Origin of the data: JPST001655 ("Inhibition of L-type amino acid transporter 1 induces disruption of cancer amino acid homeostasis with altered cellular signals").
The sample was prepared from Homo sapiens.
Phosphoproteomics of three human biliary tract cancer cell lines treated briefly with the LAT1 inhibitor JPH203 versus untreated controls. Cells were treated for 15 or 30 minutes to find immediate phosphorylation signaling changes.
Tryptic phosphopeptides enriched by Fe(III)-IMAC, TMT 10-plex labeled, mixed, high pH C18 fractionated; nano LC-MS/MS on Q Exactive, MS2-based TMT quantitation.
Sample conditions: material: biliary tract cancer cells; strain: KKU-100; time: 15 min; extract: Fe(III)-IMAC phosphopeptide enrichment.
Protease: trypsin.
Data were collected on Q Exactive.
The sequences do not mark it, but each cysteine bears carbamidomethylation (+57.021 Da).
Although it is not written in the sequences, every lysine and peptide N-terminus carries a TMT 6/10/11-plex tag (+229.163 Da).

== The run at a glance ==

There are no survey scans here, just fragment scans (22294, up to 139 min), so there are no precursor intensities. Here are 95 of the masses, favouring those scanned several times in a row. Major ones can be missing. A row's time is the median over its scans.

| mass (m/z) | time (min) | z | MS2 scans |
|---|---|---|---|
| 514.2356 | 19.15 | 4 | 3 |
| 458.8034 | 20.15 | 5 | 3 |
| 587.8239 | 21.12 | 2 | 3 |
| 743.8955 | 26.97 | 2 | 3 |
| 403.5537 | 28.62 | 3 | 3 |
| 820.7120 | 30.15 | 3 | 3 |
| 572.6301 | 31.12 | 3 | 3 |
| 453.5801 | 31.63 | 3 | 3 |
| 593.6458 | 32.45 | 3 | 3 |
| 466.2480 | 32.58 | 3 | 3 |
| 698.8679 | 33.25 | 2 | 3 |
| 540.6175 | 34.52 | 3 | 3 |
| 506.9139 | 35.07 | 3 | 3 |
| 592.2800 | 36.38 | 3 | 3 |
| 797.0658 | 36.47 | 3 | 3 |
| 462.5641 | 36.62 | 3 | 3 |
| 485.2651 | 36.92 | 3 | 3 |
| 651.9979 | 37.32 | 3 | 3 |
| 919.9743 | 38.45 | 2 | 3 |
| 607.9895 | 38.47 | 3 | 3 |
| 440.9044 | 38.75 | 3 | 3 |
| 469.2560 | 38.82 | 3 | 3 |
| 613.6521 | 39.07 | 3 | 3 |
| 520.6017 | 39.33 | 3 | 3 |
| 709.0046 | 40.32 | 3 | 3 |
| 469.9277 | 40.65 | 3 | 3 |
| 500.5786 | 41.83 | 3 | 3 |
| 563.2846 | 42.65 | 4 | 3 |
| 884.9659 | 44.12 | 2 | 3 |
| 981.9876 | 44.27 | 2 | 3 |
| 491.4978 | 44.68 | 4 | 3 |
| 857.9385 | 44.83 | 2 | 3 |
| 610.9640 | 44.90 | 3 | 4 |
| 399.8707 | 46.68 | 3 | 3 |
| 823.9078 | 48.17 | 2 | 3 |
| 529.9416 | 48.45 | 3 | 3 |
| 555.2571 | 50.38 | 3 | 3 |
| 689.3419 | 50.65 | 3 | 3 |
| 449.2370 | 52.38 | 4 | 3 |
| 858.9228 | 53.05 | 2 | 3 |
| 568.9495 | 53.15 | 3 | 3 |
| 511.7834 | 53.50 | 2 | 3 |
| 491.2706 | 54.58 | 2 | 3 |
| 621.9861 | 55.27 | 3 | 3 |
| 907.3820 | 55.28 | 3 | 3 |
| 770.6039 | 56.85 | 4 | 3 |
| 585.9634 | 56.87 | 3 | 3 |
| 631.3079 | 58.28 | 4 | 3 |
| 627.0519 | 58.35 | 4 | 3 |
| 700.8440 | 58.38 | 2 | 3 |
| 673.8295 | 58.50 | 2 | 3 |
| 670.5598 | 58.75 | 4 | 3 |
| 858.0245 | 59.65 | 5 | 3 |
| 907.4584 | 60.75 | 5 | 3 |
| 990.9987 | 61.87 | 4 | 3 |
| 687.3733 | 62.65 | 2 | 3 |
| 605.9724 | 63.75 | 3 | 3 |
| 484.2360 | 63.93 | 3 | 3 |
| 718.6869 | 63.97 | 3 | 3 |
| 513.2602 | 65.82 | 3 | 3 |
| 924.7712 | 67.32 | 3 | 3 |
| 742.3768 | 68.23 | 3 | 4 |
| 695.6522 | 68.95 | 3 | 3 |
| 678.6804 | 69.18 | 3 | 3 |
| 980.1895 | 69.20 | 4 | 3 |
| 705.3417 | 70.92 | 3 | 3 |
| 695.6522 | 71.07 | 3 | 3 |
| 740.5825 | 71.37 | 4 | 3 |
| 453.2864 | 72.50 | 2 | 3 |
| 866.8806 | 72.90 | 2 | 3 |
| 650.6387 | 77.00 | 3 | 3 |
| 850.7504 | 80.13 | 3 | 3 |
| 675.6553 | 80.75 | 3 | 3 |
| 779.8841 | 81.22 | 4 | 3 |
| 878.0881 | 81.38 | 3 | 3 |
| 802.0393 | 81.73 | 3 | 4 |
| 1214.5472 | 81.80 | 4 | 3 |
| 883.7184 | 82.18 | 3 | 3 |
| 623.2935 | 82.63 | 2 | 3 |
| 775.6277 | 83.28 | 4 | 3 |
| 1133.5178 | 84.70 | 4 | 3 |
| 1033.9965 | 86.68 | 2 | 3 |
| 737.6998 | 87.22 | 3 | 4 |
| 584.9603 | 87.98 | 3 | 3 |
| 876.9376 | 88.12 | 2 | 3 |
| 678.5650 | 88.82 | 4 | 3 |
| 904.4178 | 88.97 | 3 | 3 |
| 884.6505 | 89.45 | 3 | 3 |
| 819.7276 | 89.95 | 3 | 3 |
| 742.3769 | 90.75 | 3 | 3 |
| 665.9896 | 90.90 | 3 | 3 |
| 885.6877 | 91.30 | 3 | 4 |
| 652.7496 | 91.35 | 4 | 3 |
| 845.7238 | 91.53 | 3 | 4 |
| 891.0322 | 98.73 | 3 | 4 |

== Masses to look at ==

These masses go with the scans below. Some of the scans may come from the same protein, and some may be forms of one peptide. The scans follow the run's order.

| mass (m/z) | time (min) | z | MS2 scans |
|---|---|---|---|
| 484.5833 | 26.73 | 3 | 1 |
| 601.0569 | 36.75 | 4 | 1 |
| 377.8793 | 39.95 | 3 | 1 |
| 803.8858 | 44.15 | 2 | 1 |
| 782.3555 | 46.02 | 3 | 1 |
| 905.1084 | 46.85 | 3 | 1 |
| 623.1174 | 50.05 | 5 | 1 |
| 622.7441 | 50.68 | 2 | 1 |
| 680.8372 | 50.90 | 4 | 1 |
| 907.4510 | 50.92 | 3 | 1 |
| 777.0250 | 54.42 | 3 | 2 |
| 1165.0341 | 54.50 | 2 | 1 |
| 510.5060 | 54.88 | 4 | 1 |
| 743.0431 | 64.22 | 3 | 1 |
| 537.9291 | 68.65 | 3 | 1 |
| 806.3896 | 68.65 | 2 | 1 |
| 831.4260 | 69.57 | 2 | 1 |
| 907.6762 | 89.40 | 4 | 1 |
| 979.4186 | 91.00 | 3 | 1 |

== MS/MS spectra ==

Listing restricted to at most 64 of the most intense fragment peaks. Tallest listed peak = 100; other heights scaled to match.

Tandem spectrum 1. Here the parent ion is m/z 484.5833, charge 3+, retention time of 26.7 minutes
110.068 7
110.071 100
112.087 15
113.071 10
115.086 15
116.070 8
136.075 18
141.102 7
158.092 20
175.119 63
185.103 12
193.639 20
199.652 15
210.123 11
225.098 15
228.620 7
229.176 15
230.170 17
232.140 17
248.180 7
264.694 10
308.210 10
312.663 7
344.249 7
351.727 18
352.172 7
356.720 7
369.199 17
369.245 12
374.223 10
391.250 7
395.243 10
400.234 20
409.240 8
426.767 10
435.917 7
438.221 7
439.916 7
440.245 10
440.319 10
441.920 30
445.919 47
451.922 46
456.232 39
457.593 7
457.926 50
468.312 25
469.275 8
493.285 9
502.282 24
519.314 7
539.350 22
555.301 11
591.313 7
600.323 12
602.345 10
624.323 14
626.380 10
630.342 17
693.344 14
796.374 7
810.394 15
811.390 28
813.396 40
Assigned peaks: 175.12: y1 +R | 232.14: y2 +G | 369.20: y3 +H | 185.10: y3^2+ | 456.23: y4 +S | 228.62: y4^2+ | 555.30: y5 +V | 193.64: b1^2+ +R | 158.09: y1-17 | 352.17: y3-17 | 438.22: y4-18 | 624.32: y6-98 | 312.66: y6-98^2+ | 468.31: b2-17 | 539.35: b3-17 | 626.38: b4-17 | 356.72: b5-18^2+ | 400.23: b6-98^2+ | 493.29: b8-98^2+ | 451.92: prec-98^3+ | 225.10: internal SH | 110.07: imm. H | 112.09: imm. R-17 | 230.17: tag ion
Proposed peptide: RVASSS(+79.97)VSHGR
Conf.: 75%
Competing matches: RVASS(+79.97)SVSHGR, 20%

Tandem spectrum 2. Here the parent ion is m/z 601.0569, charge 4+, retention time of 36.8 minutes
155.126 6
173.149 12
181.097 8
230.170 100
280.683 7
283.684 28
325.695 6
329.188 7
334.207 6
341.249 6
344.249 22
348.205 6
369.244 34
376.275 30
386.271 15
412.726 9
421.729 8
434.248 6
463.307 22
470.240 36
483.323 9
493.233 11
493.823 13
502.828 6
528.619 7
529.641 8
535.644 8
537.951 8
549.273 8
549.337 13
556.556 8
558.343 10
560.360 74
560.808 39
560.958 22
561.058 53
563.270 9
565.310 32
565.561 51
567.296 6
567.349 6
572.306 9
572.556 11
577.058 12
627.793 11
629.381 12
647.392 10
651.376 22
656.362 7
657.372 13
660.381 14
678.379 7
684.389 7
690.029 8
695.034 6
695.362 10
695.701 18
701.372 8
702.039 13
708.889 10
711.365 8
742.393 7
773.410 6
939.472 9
Assigned peaks: 376.28: y1 +K | 463.31: y2 +S | 560.36: y3 +P | 280.68: y3^2+ | 647.39: y4 +S | 742.39: b6 | 629.38: y4-18 | 230.17: tag ion
Proposed peptide: ESPAAGPRY(+79.97)SEEGLSPSK picked at isotope +1
Conf.: 30%

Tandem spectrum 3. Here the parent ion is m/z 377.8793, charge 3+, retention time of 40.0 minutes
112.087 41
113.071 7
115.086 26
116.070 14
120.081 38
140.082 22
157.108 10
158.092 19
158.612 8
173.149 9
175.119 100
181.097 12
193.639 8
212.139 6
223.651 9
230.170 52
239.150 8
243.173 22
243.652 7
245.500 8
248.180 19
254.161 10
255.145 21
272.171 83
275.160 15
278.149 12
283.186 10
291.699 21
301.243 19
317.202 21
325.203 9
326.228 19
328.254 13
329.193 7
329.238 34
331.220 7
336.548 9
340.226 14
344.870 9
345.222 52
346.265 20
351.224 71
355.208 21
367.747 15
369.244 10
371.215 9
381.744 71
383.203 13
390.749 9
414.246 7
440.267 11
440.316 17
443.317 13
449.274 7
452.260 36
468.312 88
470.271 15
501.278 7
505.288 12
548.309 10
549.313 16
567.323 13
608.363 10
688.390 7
Assigned peaks: 175.12: y1 +R | 272.17: y2 +P | 329.24: b1 +V | 243.17: b2^2+ +R | 291.70: b3^2+ +P | 340.23: b4^2+ +P | 157.11: y1-18 | 158.09: y1-17 | 254.16: y2-18 | 255.15: y2-17 | 355.21: y3-98 | 452.26: y4-98 | 549.31: y5-98 | 275.16: y5-98^2+ | 468.31: b2-17 | 283.19: b3-17^2+ | 331.22: b4-18^2+ | 381.74: b5-98^2+ | 301.24: a1 | 345.22: prec-98^3+ | 112.09: imm. R-17 | 230.17: tag ion
Proposed peptide: VRPPT(+79.97)PR
Conf.: 99%

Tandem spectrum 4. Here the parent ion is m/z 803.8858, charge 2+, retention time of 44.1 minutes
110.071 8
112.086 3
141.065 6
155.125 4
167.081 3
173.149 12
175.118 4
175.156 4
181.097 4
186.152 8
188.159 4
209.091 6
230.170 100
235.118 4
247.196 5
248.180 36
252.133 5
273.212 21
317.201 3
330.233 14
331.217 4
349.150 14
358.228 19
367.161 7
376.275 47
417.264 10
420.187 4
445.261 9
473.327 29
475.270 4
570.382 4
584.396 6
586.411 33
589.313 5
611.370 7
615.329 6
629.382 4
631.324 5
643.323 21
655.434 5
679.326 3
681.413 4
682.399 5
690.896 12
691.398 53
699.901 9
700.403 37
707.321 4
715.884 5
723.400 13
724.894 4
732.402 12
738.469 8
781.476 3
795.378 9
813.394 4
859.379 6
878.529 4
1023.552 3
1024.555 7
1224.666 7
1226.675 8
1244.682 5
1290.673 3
Assigned peaks: 376.28: y1 +K | 586.41: y3 +PI | 358.23: b1 +Q | 445.26: b2 +S | 707.32: b4 +M(+15.99)D | 655.43: y4-98 | 643.32: b4-64 | 330.23: a1 | 417.26: a2 | 679.33: a4 | 230.17: tag ion
Proposed peptide: QSM(+15.99)DM(+15.99)S(+79.97)PIK
Conf.: 98%

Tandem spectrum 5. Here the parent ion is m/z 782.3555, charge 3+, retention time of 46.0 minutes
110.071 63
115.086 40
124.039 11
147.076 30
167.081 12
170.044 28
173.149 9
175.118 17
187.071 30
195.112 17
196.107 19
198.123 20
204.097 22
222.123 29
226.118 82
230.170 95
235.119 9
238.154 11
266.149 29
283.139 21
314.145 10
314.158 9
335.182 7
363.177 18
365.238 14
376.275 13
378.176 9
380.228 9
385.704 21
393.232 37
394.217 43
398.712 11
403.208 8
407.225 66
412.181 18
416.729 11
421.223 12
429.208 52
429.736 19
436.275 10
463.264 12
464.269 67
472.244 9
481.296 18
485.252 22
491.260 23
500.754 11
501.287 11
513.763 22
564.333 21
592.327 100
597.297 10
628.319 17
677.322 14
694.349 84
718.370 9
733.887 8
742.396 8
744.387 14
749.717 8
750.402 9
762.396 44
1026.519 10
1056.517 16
Assigned peaks: 147.08: y1 +Q | 204.10: y2 +G | 429.21: y4 +PQ | 597.30: y6 +PA | 694.35: y7 +P | 1056.52: y10 +PQH | 393.23: b1 +Y | 464.27: b2 +A | 592.33: b3 +Q | 187.07: y2-17 | 314.15: y3-18 | 412.18: y4-17 | 677.32: y7-17 | 762.40: b5-98 | 365.24: a1 | 436.28: a2 | 564.33: a3 | 195.11: internal PP | 198.12: internal PQ-28 | 226.12: internal PQ | 235.12: internal HP | 266.15: internal PPA | 283.14: internal PQG | 363.18: internal PQH | 403.21: internal HPPA | 491.26: internal PPAPQ | 628.32: internal PQHPPA | 110.07: imm. H | 230.17: tag ion
Proposed peptide: YAQTS(+79.97)PQGM(+15.99)PQHPPAPQGQ
Conf.: 80%
Competing matches: YAQT(+79.97)SPQGM(+15.99)PQHPPAPQGQ, 15%

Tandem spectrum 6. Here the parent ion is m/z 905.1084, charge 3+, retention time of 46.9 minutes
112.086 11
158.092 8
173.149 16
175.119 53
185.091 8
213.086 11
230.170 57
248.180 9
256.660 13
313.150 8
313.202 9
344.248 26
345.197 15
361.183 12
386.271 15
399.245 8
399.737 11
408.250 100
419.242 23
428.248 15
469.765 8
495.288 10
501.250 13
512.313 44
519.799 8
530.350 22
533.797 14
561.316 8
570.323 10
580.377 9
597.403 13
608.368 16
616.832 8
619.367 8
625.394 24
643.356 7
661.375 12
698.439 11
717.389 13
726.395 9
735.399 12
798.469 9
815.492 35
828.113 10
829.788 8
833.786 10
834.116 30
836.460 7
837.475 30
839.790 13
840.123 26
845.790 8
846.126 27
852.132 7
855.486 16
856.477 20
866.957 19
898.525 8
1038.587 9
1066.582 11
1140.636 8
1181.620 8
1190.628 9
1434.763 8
Assigned peaks: 175.12: y1 +R | 361.18: y3 +GE | 815.49: y5 +PK | 408.25: y5^2+ | 386.27: b1 +R | 158.09: y1-17 | 798.47: y5-17 | 399.25: y5-18^2+ | 399.74: y5-17^2+ | 898.53: y6-98 | 570.32: y9-98^2+ | 726.40: y12-98^2+ | 512.31: b3-98 | 256.66: b3-98^2+ | 625.39: b4-98 | 313.20: b4-98^2+ | 837.48: b6-98 | 419.24: b6-98^2+ | 469.77: b7-98^2+ | 1066.58: b8-98 | 533.80: b8-98^2+ | 185.09: internal PS | 213.09: internal PD | 313.15: internal QPS | 112.09: imm. R-17 | 230.17: tag ion
Proposed peptide: RGS(+79.97)LPDTQPSQGPST(+79.97)PKGER
Conf.: 90%

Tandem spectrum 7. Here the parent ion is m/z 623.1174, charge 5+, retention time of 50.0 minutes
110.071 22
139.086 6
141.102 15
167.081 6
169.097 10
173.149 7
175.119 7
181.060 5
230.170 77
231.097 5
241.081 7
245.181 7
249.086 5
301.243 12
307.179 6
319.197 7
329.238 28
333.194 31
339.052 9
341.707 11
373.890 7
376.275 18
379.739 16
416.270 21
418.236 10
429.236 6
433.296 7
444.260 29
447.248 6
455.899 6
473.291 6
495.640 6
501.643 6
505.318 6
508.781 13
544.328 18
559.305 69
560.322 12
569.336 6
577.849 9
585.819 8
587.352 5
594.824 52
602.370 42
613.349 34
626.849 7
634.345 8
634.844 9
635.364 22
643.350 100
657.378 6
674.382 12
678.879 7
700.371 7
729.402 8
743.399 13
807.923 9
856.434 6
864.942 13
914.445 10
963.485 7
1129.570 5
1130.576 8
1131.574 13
Assigned peaks: 376.28: y1 +K | 505.32: y2 +E | 602.37: y3 +P | 379.74: y4^2+ +R | 444.26: y5^2+ +E | 508.78: y6^2+ +E | 559.31: y7^2+ +T | 594.82: y8^2+ +A | 643.35: y9^2+ +P | 429.24: y9^3+ | 700.37: y10^2+ +N | 329.24: b1 +V | 416.27: b2 +S | 544.33: b3 +Q | 585.82: y8-18^2+ | 634.35: y9-18^2+ | 613.35: b4-98 | 577.85: b7-98^2+ | 635.36: b8-98^2+ | 678.88: b9-98^2+ | 743.40: b10-98^2+ | 807.92: b11-98^2+ | 864.94: b12-98^2+ | 301.24: a1 | 141.10: internal PA-28 | 169.10: internal PA | 231.10: internal TE | 473.29: internal KD | 560.32: internal SKD | 657.38: internal PSKD | 230.17: tag ion | 634.84: y9-18^2+ isotope
Proposed peptide: VSQS(+79.97)PSKDSEENPATEERPEK
Conf.: 98%

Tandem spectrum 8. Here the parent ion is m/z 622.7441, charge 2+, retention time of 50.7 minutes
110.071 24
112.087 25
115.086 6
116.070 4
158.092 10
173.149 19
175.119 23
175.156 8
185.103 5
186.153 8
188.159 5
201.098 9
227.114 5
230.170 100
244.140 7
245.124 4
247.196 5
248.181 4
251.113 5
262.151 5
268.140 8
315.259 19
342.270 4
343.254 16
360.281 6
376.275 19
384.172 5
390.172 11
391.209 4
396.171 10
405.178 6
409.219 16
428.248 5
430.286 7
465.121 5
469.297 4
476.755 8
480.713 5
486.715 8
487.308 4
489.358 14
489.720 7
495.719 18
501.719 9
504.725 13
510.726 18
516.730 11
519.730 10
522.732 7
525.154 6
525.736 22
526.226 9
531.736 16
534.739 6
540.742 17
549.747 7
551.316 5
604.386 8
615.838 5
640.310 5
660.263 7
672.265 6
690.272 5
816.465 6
Assigned peaks: 175.12: y1 +R | 405.18: y3 +DD | 343.25: b1 +I | 430.29: b2 +S | 158.09: y1-17 | 315.26: a1 | 112.09: imm. R-17 | 230.17: tag ion
Proposed peptide: ISS(+79.97)Y(+79.97)DDR
Conf.: 85%

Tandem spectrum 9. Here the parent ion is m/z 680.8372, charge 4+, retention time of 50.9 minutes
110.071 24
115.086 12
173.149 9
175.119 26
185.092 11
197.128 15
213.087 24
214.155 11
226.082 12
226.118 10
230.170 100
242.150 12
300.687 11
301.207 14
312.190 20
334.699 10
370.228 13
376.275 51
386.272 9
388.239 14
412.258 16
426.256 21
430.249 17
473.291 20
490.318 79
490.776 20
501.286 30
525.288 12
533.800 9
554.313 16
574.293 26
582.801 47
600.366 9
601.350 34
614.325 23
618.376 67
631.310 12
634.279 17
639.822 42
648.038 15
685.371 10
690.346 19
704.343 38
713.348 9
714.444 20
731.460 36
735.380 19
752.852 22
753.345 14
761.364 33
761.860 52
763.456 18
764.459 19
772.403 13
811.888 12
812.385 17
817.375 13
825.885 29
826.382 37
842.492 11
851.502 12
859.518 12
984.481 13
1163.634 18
Assigned peaks: 376.28: y1 +K | 490.32: y2 +N | 618.38: y3 +Q | 731.46: y4 +I | 859.52: y5 +Q | 386.27: b1 +R | 714.44: b4 +VTQ | 851.50: b5 +H | 426.26: b5^2+ | 490.78: b6^2+ +E | 473.29: y2-17 | 600.37: y3-18 | 601.35: y3-17 | 842.49: y5-17 | 525.29: b7-98^2+ | 582.80: b8-98^2+ | 639.82: b9-98^2+ | 704.34: b10-98^2+ | 761.36: b11-98^2+ | 825.89: b12-98^2+ | 214.16: internal IQ-28 | 242.15: internal IQ | 110.07: imm. H | 230.17: tag ion | 761.86: b11-98^2+ isotope | 826.38: b12-98^2+ isotope
Proposed peptide: RVTQHES(+79.97)DNENEIQIQNK
Conf.: 90%

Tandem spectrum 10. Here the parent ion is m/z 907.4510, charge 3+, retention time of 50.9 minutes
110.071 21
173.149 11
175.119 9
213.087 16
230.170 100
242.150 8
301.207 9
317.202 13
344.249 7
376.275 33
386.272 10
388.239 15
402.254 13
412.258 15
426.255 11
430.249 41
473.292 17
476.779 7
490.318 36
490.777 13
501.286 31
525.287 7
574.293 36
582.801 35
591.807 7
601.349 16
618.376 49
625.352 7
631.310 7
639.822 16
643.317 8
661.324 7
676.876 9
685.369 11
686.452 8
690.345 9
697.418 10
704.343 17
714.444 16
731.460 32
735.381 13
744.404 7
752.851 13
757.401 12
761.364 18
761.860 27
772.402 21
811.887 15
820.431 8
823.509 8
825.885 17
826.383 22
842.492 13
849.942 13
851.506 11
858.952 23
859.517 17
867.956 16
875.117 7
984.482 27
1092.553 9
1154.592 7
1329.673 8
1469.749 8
The same neutral mass as scan 9, in a different charge state and at about the same time. Recurring here: that scan's b5, b5^2+, b6^2+, y1, y2, y3, y4 and y5.
Assigned peaks: 376.28: y1 +K | 490.32: y2 +N | 618.38: y3 +Q | 731.46: y4 +I | 859.52: y5 +Q | 386.27: b1 +R | 714.44: b4 +VTQ | 851.51: b5 +H | 426.26: b5^2+ | 490.78: b6^2+ +E | 473.29: y2-17 | 601.35: y3-17 | 842.49: y5-17 | 697.42: b4-17 | 525.29: b7-98^2+ | 582.80: b8-98^2+ | 639.82: b9-98^2+ | 704.34: b10-98^2+ | 761.36: b11-98^2+ | 825.89: b12-98^2+ | 686.45: a4 | 823.51: a5 | 110.07: imm. H | 230.17: tag ion | 761.86: b11-98^2+ isotope | 826.38: b12-98^2+ isotope
Proposed peptide: RVTQHES(+79.97)DNENEIQIQNK
Conf.: 99%

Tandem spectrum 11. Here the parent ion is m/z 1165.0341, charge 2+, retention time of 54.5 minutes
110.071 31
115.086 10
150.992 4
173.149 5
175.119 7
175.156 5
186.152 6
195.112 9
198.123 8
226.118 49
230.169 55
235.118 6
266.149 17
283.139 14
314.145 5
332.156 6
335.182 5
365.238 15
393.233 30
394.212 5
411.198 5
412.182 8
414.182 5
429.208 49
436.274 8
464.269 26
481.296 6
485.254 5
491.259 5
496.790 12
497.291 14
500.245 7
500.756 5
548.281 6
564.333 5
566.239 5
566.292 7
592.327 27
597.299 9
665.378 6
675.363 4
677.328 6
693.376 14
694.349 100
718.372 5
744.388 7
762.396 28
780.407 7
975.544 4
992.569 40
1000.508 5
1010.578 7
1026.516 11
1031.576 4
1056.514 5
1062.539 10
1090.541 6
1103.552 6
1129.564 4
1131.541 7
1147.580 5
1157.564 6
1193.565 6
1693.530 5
Assigned peaks: 332.16: y3 +QGQ | 429.21: y4 +P | 500.25: y5 +A | 597.30: y6 +P | 694.35: y7 +P | 1056.51: y10 +PQH | 393.23: b1 +Y | 464.27: b2 +A | 592.33: b3 +Q | 693.38: b4 +T | 314.15: y3-18 | 411.20: y4-18 | 412.18: y4-17 | 677.33: y7-17 | 675.36: b4-18 | 762.40: b5-98 | 365.24: a1 | 436.27: a2 | 564.33: a3 | 665.38: a4 | 195.11: internal PP | 198.12: internal PQ-28 | 226.12: internal PQ | 235.12: internal HP | 266.15: internal PPA | 283.14: internal PQG | 414.18: internal PQGM | 491.26: internal PPAPQ | 548.28: internal PPAPQG | 110.07: imm. H | 230.17: tag ion
Proposed peptide: YAQTS(+79.97)PQGMPQHPPAPQGQ
Conf.: 99%

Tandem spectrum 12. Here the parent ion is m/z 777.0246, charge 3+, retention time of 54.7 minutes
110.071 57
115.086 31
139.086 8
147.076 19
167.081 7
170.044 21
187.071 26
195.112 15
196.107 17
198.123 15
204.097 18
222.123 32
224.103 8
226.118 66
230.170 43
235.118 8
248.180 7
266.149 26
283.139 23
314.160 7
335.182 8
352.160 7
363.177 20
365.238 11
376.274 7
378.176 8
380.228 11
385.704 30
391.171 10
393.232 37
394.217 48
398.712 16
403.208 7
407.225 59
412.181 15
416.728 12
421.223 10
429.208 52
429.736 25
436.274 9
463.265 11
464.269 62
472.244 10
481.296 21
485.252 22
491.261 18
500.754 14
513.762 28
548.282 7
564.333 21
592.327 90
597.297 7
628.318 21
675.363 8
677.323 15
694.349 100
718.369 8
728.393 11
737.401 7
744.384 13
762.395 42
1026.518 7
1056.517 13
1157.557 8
The same neutral mass as scan 11, at another charge and at about the same time. Recurring here: scan 11's b1, b2, b3, y4, y6, y7 and y10.
Assigned peaks: 147.08: y1 +Q | 204.10: y2 +G | 429.21: y4 +PQ | 597.30: y6 +PA | 694.35: y7 +P | 1056.52: y10 +PQH | 393.23: b1 +Y | 464.27: b2 +A | 592.33: b3 +Q | 187.07: y2-17 | 412.18: y4-17 | 677.32: y7-17 | 675.36: b4-18 | 762.40: b5-98 | 365.24: a1 | 436.27: a2 | 564.33: a3 | 195.11: internal PP | 198.12: internal PQ-28 | 226.12: internal PQ | 235.12: internal HP | 266.15: internal PPA | 283.14: internal PQG | 363.18: internal PQH | 403.21: internal HPPA | 491.26: internal PPAPQ | 548.28: internal PPAPQG | 628.32: internal PQHPPA | 110.07: imm. H | 230.17: tag ion
Proposed peptide: YAQTS(+79.97)PQGMPQHPPAPQGQ
Conf.: 85%
Competing matches: YAQT(+79.97)SPQGMPQHPPAPQGQ, 15%

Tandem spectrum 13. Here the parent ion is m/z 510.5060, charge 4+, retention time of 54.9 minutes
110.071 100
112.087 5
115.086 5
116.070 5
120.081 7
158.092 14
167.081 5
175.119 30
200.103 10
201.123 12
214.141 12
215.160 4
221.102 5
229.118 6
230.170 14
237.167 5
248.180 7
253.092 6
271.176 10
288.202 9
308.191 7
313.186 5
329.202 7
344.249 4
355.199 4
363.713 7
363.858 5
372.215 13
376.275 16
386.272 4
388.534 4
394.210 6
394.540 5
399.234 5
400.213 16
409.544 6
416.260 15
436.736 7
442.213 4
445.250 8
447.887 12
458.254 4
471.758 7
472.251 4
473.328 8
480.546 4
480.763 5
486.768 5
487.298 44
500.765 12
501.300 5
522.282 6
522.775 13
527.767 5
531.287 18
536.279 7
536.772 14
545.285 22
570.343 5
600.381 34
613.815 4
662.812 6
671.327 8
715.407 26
Assigned peaks: 175.12: y1 +R | 288.20: y2 +L | 416.26: y3 +Q | 487.30: y4 +A | 600.38: y5 +L | 715.41: y6 +D | 386.27: b1 +R | 501.30: b2 +D | 329.20: b3^2+ +R | 480.55: b9^3+ | 158.09: y1-17 | 271.18: y2-17 | 399.23: y3-17 | 363.71: b4-98^2+ | 480.76: b6-98^2+ | 545.29: b7-98^2+ | 613.82: b8-98^2+ | 671.33: b9-98^2+ | 200.10: internal AQ | 201.12: internal DL-28 | 229.12: internal DL | 253.09: internal HD | 313.19: internal LAQ | 110.07: imm. H | 112.09: imm. R-17 | 120.08: imm. F | 230.17: tag ion
Proposed peptide: RDRS(+79.97)FSEHDLAQLR
Conf.: 85%
Competing matches: RDRSFS(+79.97)EHDLAQLR, 15%

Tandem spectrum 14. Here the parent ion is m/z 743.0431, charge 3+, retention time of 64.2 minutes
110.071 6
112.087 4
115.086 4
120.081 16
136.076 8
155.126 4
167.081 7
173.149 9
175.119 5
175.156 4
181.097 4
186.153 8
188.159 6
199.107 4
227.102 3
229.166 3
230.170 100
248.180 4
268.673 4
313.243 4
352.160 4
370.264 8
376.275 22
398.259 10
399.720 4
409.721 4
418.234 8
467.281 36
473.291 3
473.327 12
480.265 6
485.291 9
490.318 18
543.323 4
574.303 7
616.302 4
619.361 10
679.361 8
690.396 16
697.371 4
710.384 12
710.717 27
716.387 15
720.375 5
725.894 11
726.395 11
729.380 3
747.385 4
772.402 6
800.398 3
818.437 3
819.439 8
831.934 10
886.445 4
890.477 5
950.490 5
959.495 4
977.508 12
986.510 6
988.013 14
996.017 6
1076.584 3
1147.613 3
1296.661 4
Assigned peaks: 376.28: y1 +K | 490.32: y2 +N | 619.36: y3 +E | 690.40: y4 +A | 819.44: y5 +E | 890.48: y6 +A | 977.51: y7 +S | 1076.58: y8 +V | 1147.61: y9 +A | 725.89: y11^2+ +RF | 831.93: y13^2+ +PD | 398.26: b2 +PA | 473.29: y2-17 | 959.50: y7-18 | 467.28: b3-98 | 679.36: b5-98 | 418.23: b6-98^2+ | 720.38: b12-98^2+ | 370.26: a2 | 710.38: prec-98^3+ | 112.09: imm. R-17 | 120.08: imm. F | 230.17: tag ion | 710.72: prec-98^3+ isotope | 726.40: y11^2+ isotope
Proposed peptide: PAS(+79.97)PDRFAVSAEAENK
Conf.: 99%

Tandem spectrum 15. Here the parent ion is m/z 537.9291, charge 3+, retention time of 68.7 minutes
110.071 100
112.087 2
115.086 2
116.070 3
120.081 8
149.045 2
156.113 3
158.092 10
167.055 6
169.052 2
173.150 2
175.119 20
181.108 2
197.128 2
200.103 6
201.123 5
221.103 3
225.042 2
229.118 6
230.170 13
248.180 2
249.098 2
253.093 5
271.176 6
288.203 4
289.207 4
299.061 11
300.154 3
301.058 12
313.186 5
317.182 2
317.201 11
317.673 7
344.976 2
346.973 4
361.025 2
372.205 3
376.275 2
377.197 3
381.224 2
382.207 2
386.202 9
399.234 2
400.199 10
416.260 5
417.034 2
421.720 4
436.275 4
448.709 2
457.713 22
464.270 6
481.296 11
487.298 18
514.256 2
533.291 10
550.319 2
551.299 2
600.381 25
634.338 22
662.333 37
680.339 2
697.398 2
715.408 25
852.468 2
Against scan 13, this peptide measures about 427.23 Da lighter. Recurring here: that scan's y1, y2, y3, y4, y5 and y6.
Assigned peaks: 175.12: y1 +R | 288.20: y2 +L | 416.26: y3 +Q | 487.30: y4 +A | 600.38: y5 +L | 715.41: y6 +D | 852.47: y7 +H | 317.20: b1 +S | 464.27: b2 +F | 158.09: y1-17 | 271.18: y2-17 | 399.23: y3-17 | 697.40: y6-18 | 533.29: b3-98 | 662.33: b4-98 | 400.20: b5-98^2+ | 457.71: b6-98^2+ | 514.26: b7-98^2+ | 289.21: a1 | 436.28: a2 | 200.10: internal AQ | 201.12: internal DL-28 | 229.12: internal DL | 253.09: internal HD | 300.15: internal DLA | 313.19: internal LAQ | 110.07: imm. H | 112.09: imm. R-17 | 120.08: imm. F | 230.17: tag ion
Proposed peptide: SFS(+79.97)EHDLAQLR
Conf.: 99%

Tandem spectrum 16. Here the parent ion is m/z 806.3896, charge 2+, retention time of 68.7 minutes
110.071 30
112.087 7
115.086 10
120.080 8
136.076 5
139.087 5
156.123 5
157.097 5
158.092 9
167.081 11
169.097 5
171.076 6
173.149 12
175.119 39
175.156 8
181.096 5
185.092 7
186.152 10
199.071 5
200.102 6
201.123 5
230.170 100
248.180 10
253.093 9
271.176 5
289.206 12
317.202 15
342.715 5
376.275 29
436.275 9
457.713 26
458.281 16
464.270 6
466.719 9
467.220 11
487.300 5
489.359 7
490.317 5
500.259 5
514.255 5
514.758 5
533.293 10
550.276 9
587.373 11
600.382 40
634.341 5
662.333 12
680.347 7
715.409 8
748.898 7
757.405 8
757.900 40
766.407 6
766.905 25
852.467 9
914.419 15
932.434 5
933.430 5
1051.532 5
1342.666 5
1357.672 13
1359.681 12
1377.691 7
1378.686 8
The same neutral mass as scan 15, at another charge and at about the same time. Recurring here: that scan's b1, b2, y1, y4, y5, y6 and y7.
Assigned peaks: 175.12: y1 +R | 487.30: y4 +AQL | 600.38: y5 +L | 715.41: y6 +D | 852.47: y7 +H | 317.20: b1 +S | 464.27: b2 +F | 158.09: y1-17 | 271.18: y2-17 | 533.29: b3-98 | 662.33: b4-98 | 914.42: b6-98 | 457.71: b6-98^2+ | 514.26: b7-98^2+ | 289.21: a1 | 436.28: a2 | 757.41: prec-98^2+ | 110.07: imm. H | 112.09: imm. R-17 | 120.08: imm. F | 230.17: tag ion | 514.76: b7-98^2+ isotope
Proposed peptide: SFS(+79.97)EHDLAQLR
Conf.: 99%

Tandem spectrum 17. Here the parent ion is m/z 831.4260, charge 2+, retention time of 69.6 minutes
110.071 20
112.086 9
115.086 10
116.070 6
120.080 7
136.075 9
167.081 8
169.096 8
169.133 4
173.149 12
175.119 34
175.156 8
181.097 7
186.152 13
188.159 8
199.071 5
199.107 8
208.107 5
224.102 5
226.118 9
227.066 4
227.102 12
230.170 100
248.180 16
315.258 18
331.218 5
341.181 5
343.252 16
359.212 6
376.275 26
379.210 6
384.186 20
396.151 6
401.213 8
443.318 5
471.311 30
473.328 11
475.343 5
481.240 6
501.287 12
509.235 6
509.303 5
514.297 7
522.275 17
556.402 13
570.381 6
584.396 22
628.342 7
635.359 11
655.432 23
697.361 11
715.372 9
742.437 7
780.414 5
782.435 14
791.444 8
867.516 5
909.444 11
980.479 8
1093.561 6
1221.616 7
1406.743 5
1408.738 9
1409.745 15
Assigned peaks: 175.12: y1 +R | 401.21: y3 +PE | 514.30: y4 +L | 628.34: y6 +GG | 343.25: b1 +I | 471.31: b2 +Q | 584.40: b3 +I | 655.43: b4 +A | 867.52: b6 +PD | 384.19: y3-17 | 697.36: y7-98 | 909.44: y9-98 | 980.48: y10-98 | 1093.56: y11-98 | 1221.62: y12-98 | 315.26: a1 | 443.32: a2 | 556.40: a3 | 782.44: prec-98^2+ | 112.09: imm. R-17 | 230.17: tag ion
Proposed peptide: IQIAPDS(+79.97)GGLPER
Conf.: 99%

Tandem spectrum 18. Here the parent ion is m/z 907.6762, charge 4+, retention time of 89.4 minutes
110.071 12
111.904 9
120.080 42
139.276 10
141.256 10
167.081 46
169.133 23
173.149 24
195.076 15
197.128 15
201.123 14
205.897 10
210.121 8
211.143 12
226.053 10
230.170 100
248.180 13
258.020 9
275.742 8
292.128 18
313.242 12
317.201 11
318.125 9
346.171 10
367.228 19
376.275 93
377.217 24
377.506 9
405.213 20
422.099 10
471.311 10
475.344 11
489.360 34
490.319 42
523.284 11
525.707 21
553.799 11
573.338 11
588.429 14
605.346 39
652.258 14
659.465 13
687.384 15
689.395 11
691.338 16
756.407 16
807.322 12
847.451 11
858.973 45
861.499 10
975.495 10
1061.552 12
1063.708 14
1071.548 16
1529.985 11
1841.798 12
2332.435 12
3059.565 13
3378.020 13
Assigned peaks: 376.28: y1 +K | 490.32: y2 +N | 605.35: y3 +D | 847.45: y5 +NQ | 1061.55: y7 +DV | 367.23: b1 +H | 807.32: b5 | 525.71: b7^2+ +QD | 523.28: b3-98 | 110.07: imm. H | 230.17: tag ion
Proposed peptide: HSS(+79.97)GEQDTSTLPS(+79.97)PPLLTTVEDVNQDNK
Conf.: 20%
Competing matches: HS(+79.97)SGEQDTSTLPS(+79.97)PPLLTTVEDVNQDNK, 20%; HSS(+79.97)GEQDTS(+79.97)TLPSPPLLTTVEDVNQDNK, 10%; HS(+79.97)SGEQDTS(+79.97)TLPSPPLLTTVEDVNQDNK, 5%

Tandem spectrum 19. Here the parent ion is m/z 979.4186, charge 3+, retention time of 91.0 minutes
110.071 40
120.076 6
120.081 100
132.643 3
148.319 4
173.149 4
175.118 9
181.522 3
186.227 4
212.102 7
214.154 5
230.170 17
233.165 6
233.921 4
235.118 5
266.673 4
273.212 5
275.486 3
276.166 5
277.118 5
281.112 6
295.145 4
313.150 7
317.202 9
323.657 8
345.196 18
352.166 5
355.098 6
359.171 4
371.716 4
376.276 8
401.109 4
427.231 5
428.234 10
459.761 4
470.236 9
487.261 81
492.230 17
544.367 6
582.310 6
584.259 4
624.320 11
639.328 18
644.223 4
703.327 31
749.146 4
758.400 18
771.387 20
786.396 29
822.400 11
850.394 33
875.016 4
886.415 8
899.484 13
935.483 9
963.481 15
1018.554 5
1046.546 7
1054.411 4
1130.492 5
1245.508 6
Assigned peaks: 175.12: y1 +R | 276.17: y2 +T | 487.26: y4 +PN | 624.32: y5 +H | 771.39: y6 +F | 886.42: y7 +D | 1130.49: y9 +ED | 1245.51: y10 +D | 345.20: b1 +D | 492.23: b2 +M(+15.99) | 703.33: b5 +PGG | 850.39: b6 +F | 963.48: b7 +L | 470.24: y4-17 | 428.23: b2-64 | 582.31: b4-64 | 639.33: b5-64 | 786.40: b6-64 | 899.48: b7-64 | 1046.55: b8-64 | 317.20: a1 | 822.40: a6 | 935.48: a7 | 212.10: internal PN | 235.12: internal HP | 277.12: internal FE | 313.15: internal PNT | 359.17: internal PGGF | 110.07: imm. H | 120.08: imm. F | 230.17: tag ion
Proposed peptide: DM(+15.99)PGGFLFEGLS(+79.97)DDEDDFHPNTR
Conf.: 99%

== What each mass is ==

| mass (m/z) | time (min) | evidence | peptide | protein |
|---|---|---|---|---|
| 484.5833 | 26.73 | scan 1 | RVASSS(+79.97)VSHGR (site uncertain) | KIF18B |
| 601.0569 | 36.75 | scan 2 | ESPAAGPRY(+79.97)SEEGLSPSK picked at isotope +1 (only a guess) | BAZ2A, if the peptide is right |
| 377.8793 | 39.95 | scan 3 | VRPPT(+79.97)PR | KIF18B |
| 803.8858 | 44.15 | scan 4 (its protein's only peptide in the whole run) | QSM(+15.99)DM(+15.99)S(+79.97)PIK | DHX8 (rests on one peptide) |
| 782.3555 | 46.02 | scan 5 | YAQTS(+79.97)PQGM(+15.99)PQHPPAPQGQ (site uncertain) | FUBP1 |
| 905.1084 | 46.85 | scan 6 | RGS(+79.97)LPDTQPSQGPST(+79.97)PKGER | KIF18B |
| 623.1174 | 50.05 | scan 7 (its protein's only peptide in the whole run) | VSQS(+79.97)PSKDSEENPATEERPEK | STX18 (rests on one peptide) |
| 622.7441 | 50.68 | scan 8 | ISS(+79.97)Y(+79.97)DDR | KHNYN |
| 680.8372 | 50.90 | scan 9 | RVTQHES(+79.97)DNENEIQIQNK | ZMYM4 |
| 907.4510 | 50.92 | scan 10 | RVTQHES(+79.97)DNENEIQIQNK | ZMYM4 |
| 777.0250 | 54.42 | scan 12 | YAQTS(+79.97)PQGMPQHPPAPQGQ (site uncertain) | FUBP1 |
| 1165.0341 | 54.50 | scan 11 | YAQTS(+79.97)PQGMPQHPPAPQGQ | FUBP1 |
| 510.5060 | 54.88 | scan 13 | RDRS(+79.97)FSEHDLAQLR (site uncertain) | SPIRE2 |
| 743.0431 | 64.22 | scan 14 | PAS(+79.97)PDRFAVSAEAENK | KHNYN |
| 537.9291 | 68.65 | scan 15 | SFS(+79.97)EHDLAQLR | SPIRE2 |
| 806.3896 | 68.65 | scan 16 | SFS(+79.97)EHDLAQLR | SPIRE2 |
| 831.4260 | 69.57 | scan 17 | IQIAPDS(+79.97)GGLPER | FUBP1 |
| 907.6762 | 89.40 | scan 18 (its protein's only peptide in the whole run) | HSS(+79.97)GEQDTSTLPS(+79.97)PPLLTTVEDVNQDNK (only a guess) | GARRE1, if the peptide is right (rests on one peptide) |
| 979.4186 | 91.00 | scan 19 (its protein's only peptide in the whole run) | DM(+15.99)PGGFLFEGLS(+79.97)DDEDDFHPNTR | UBL7 (rests on one peptide) |

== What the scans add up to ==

- Scans 1, 3 and 6: 3 peptides of Kinesin-like protein KIF18B (KIF18B, Q86Y91). These scans cover residues 14-20, 660-679 and 786-796 of its 852 residues.
- Scans 5, 11, 12 and 17: 2 peptides of Far upstream element-binding protein 1 (FUBP1, Q96AE4). These scans cover residues 134-146 and 626-644 of its 644 residues.
- Scans 8 and 14: 2 peptides of Protein KHNYN (KHNYN, O15037). These scans cover residues 8-23 and 520-526 of its 678 residues.
- Scans 13, 15 and 16: 2 peptides of Protein spire homolog 2 (SPIRE2, Q8WWL2). These scans cover residues 437-450 of its 714 residues.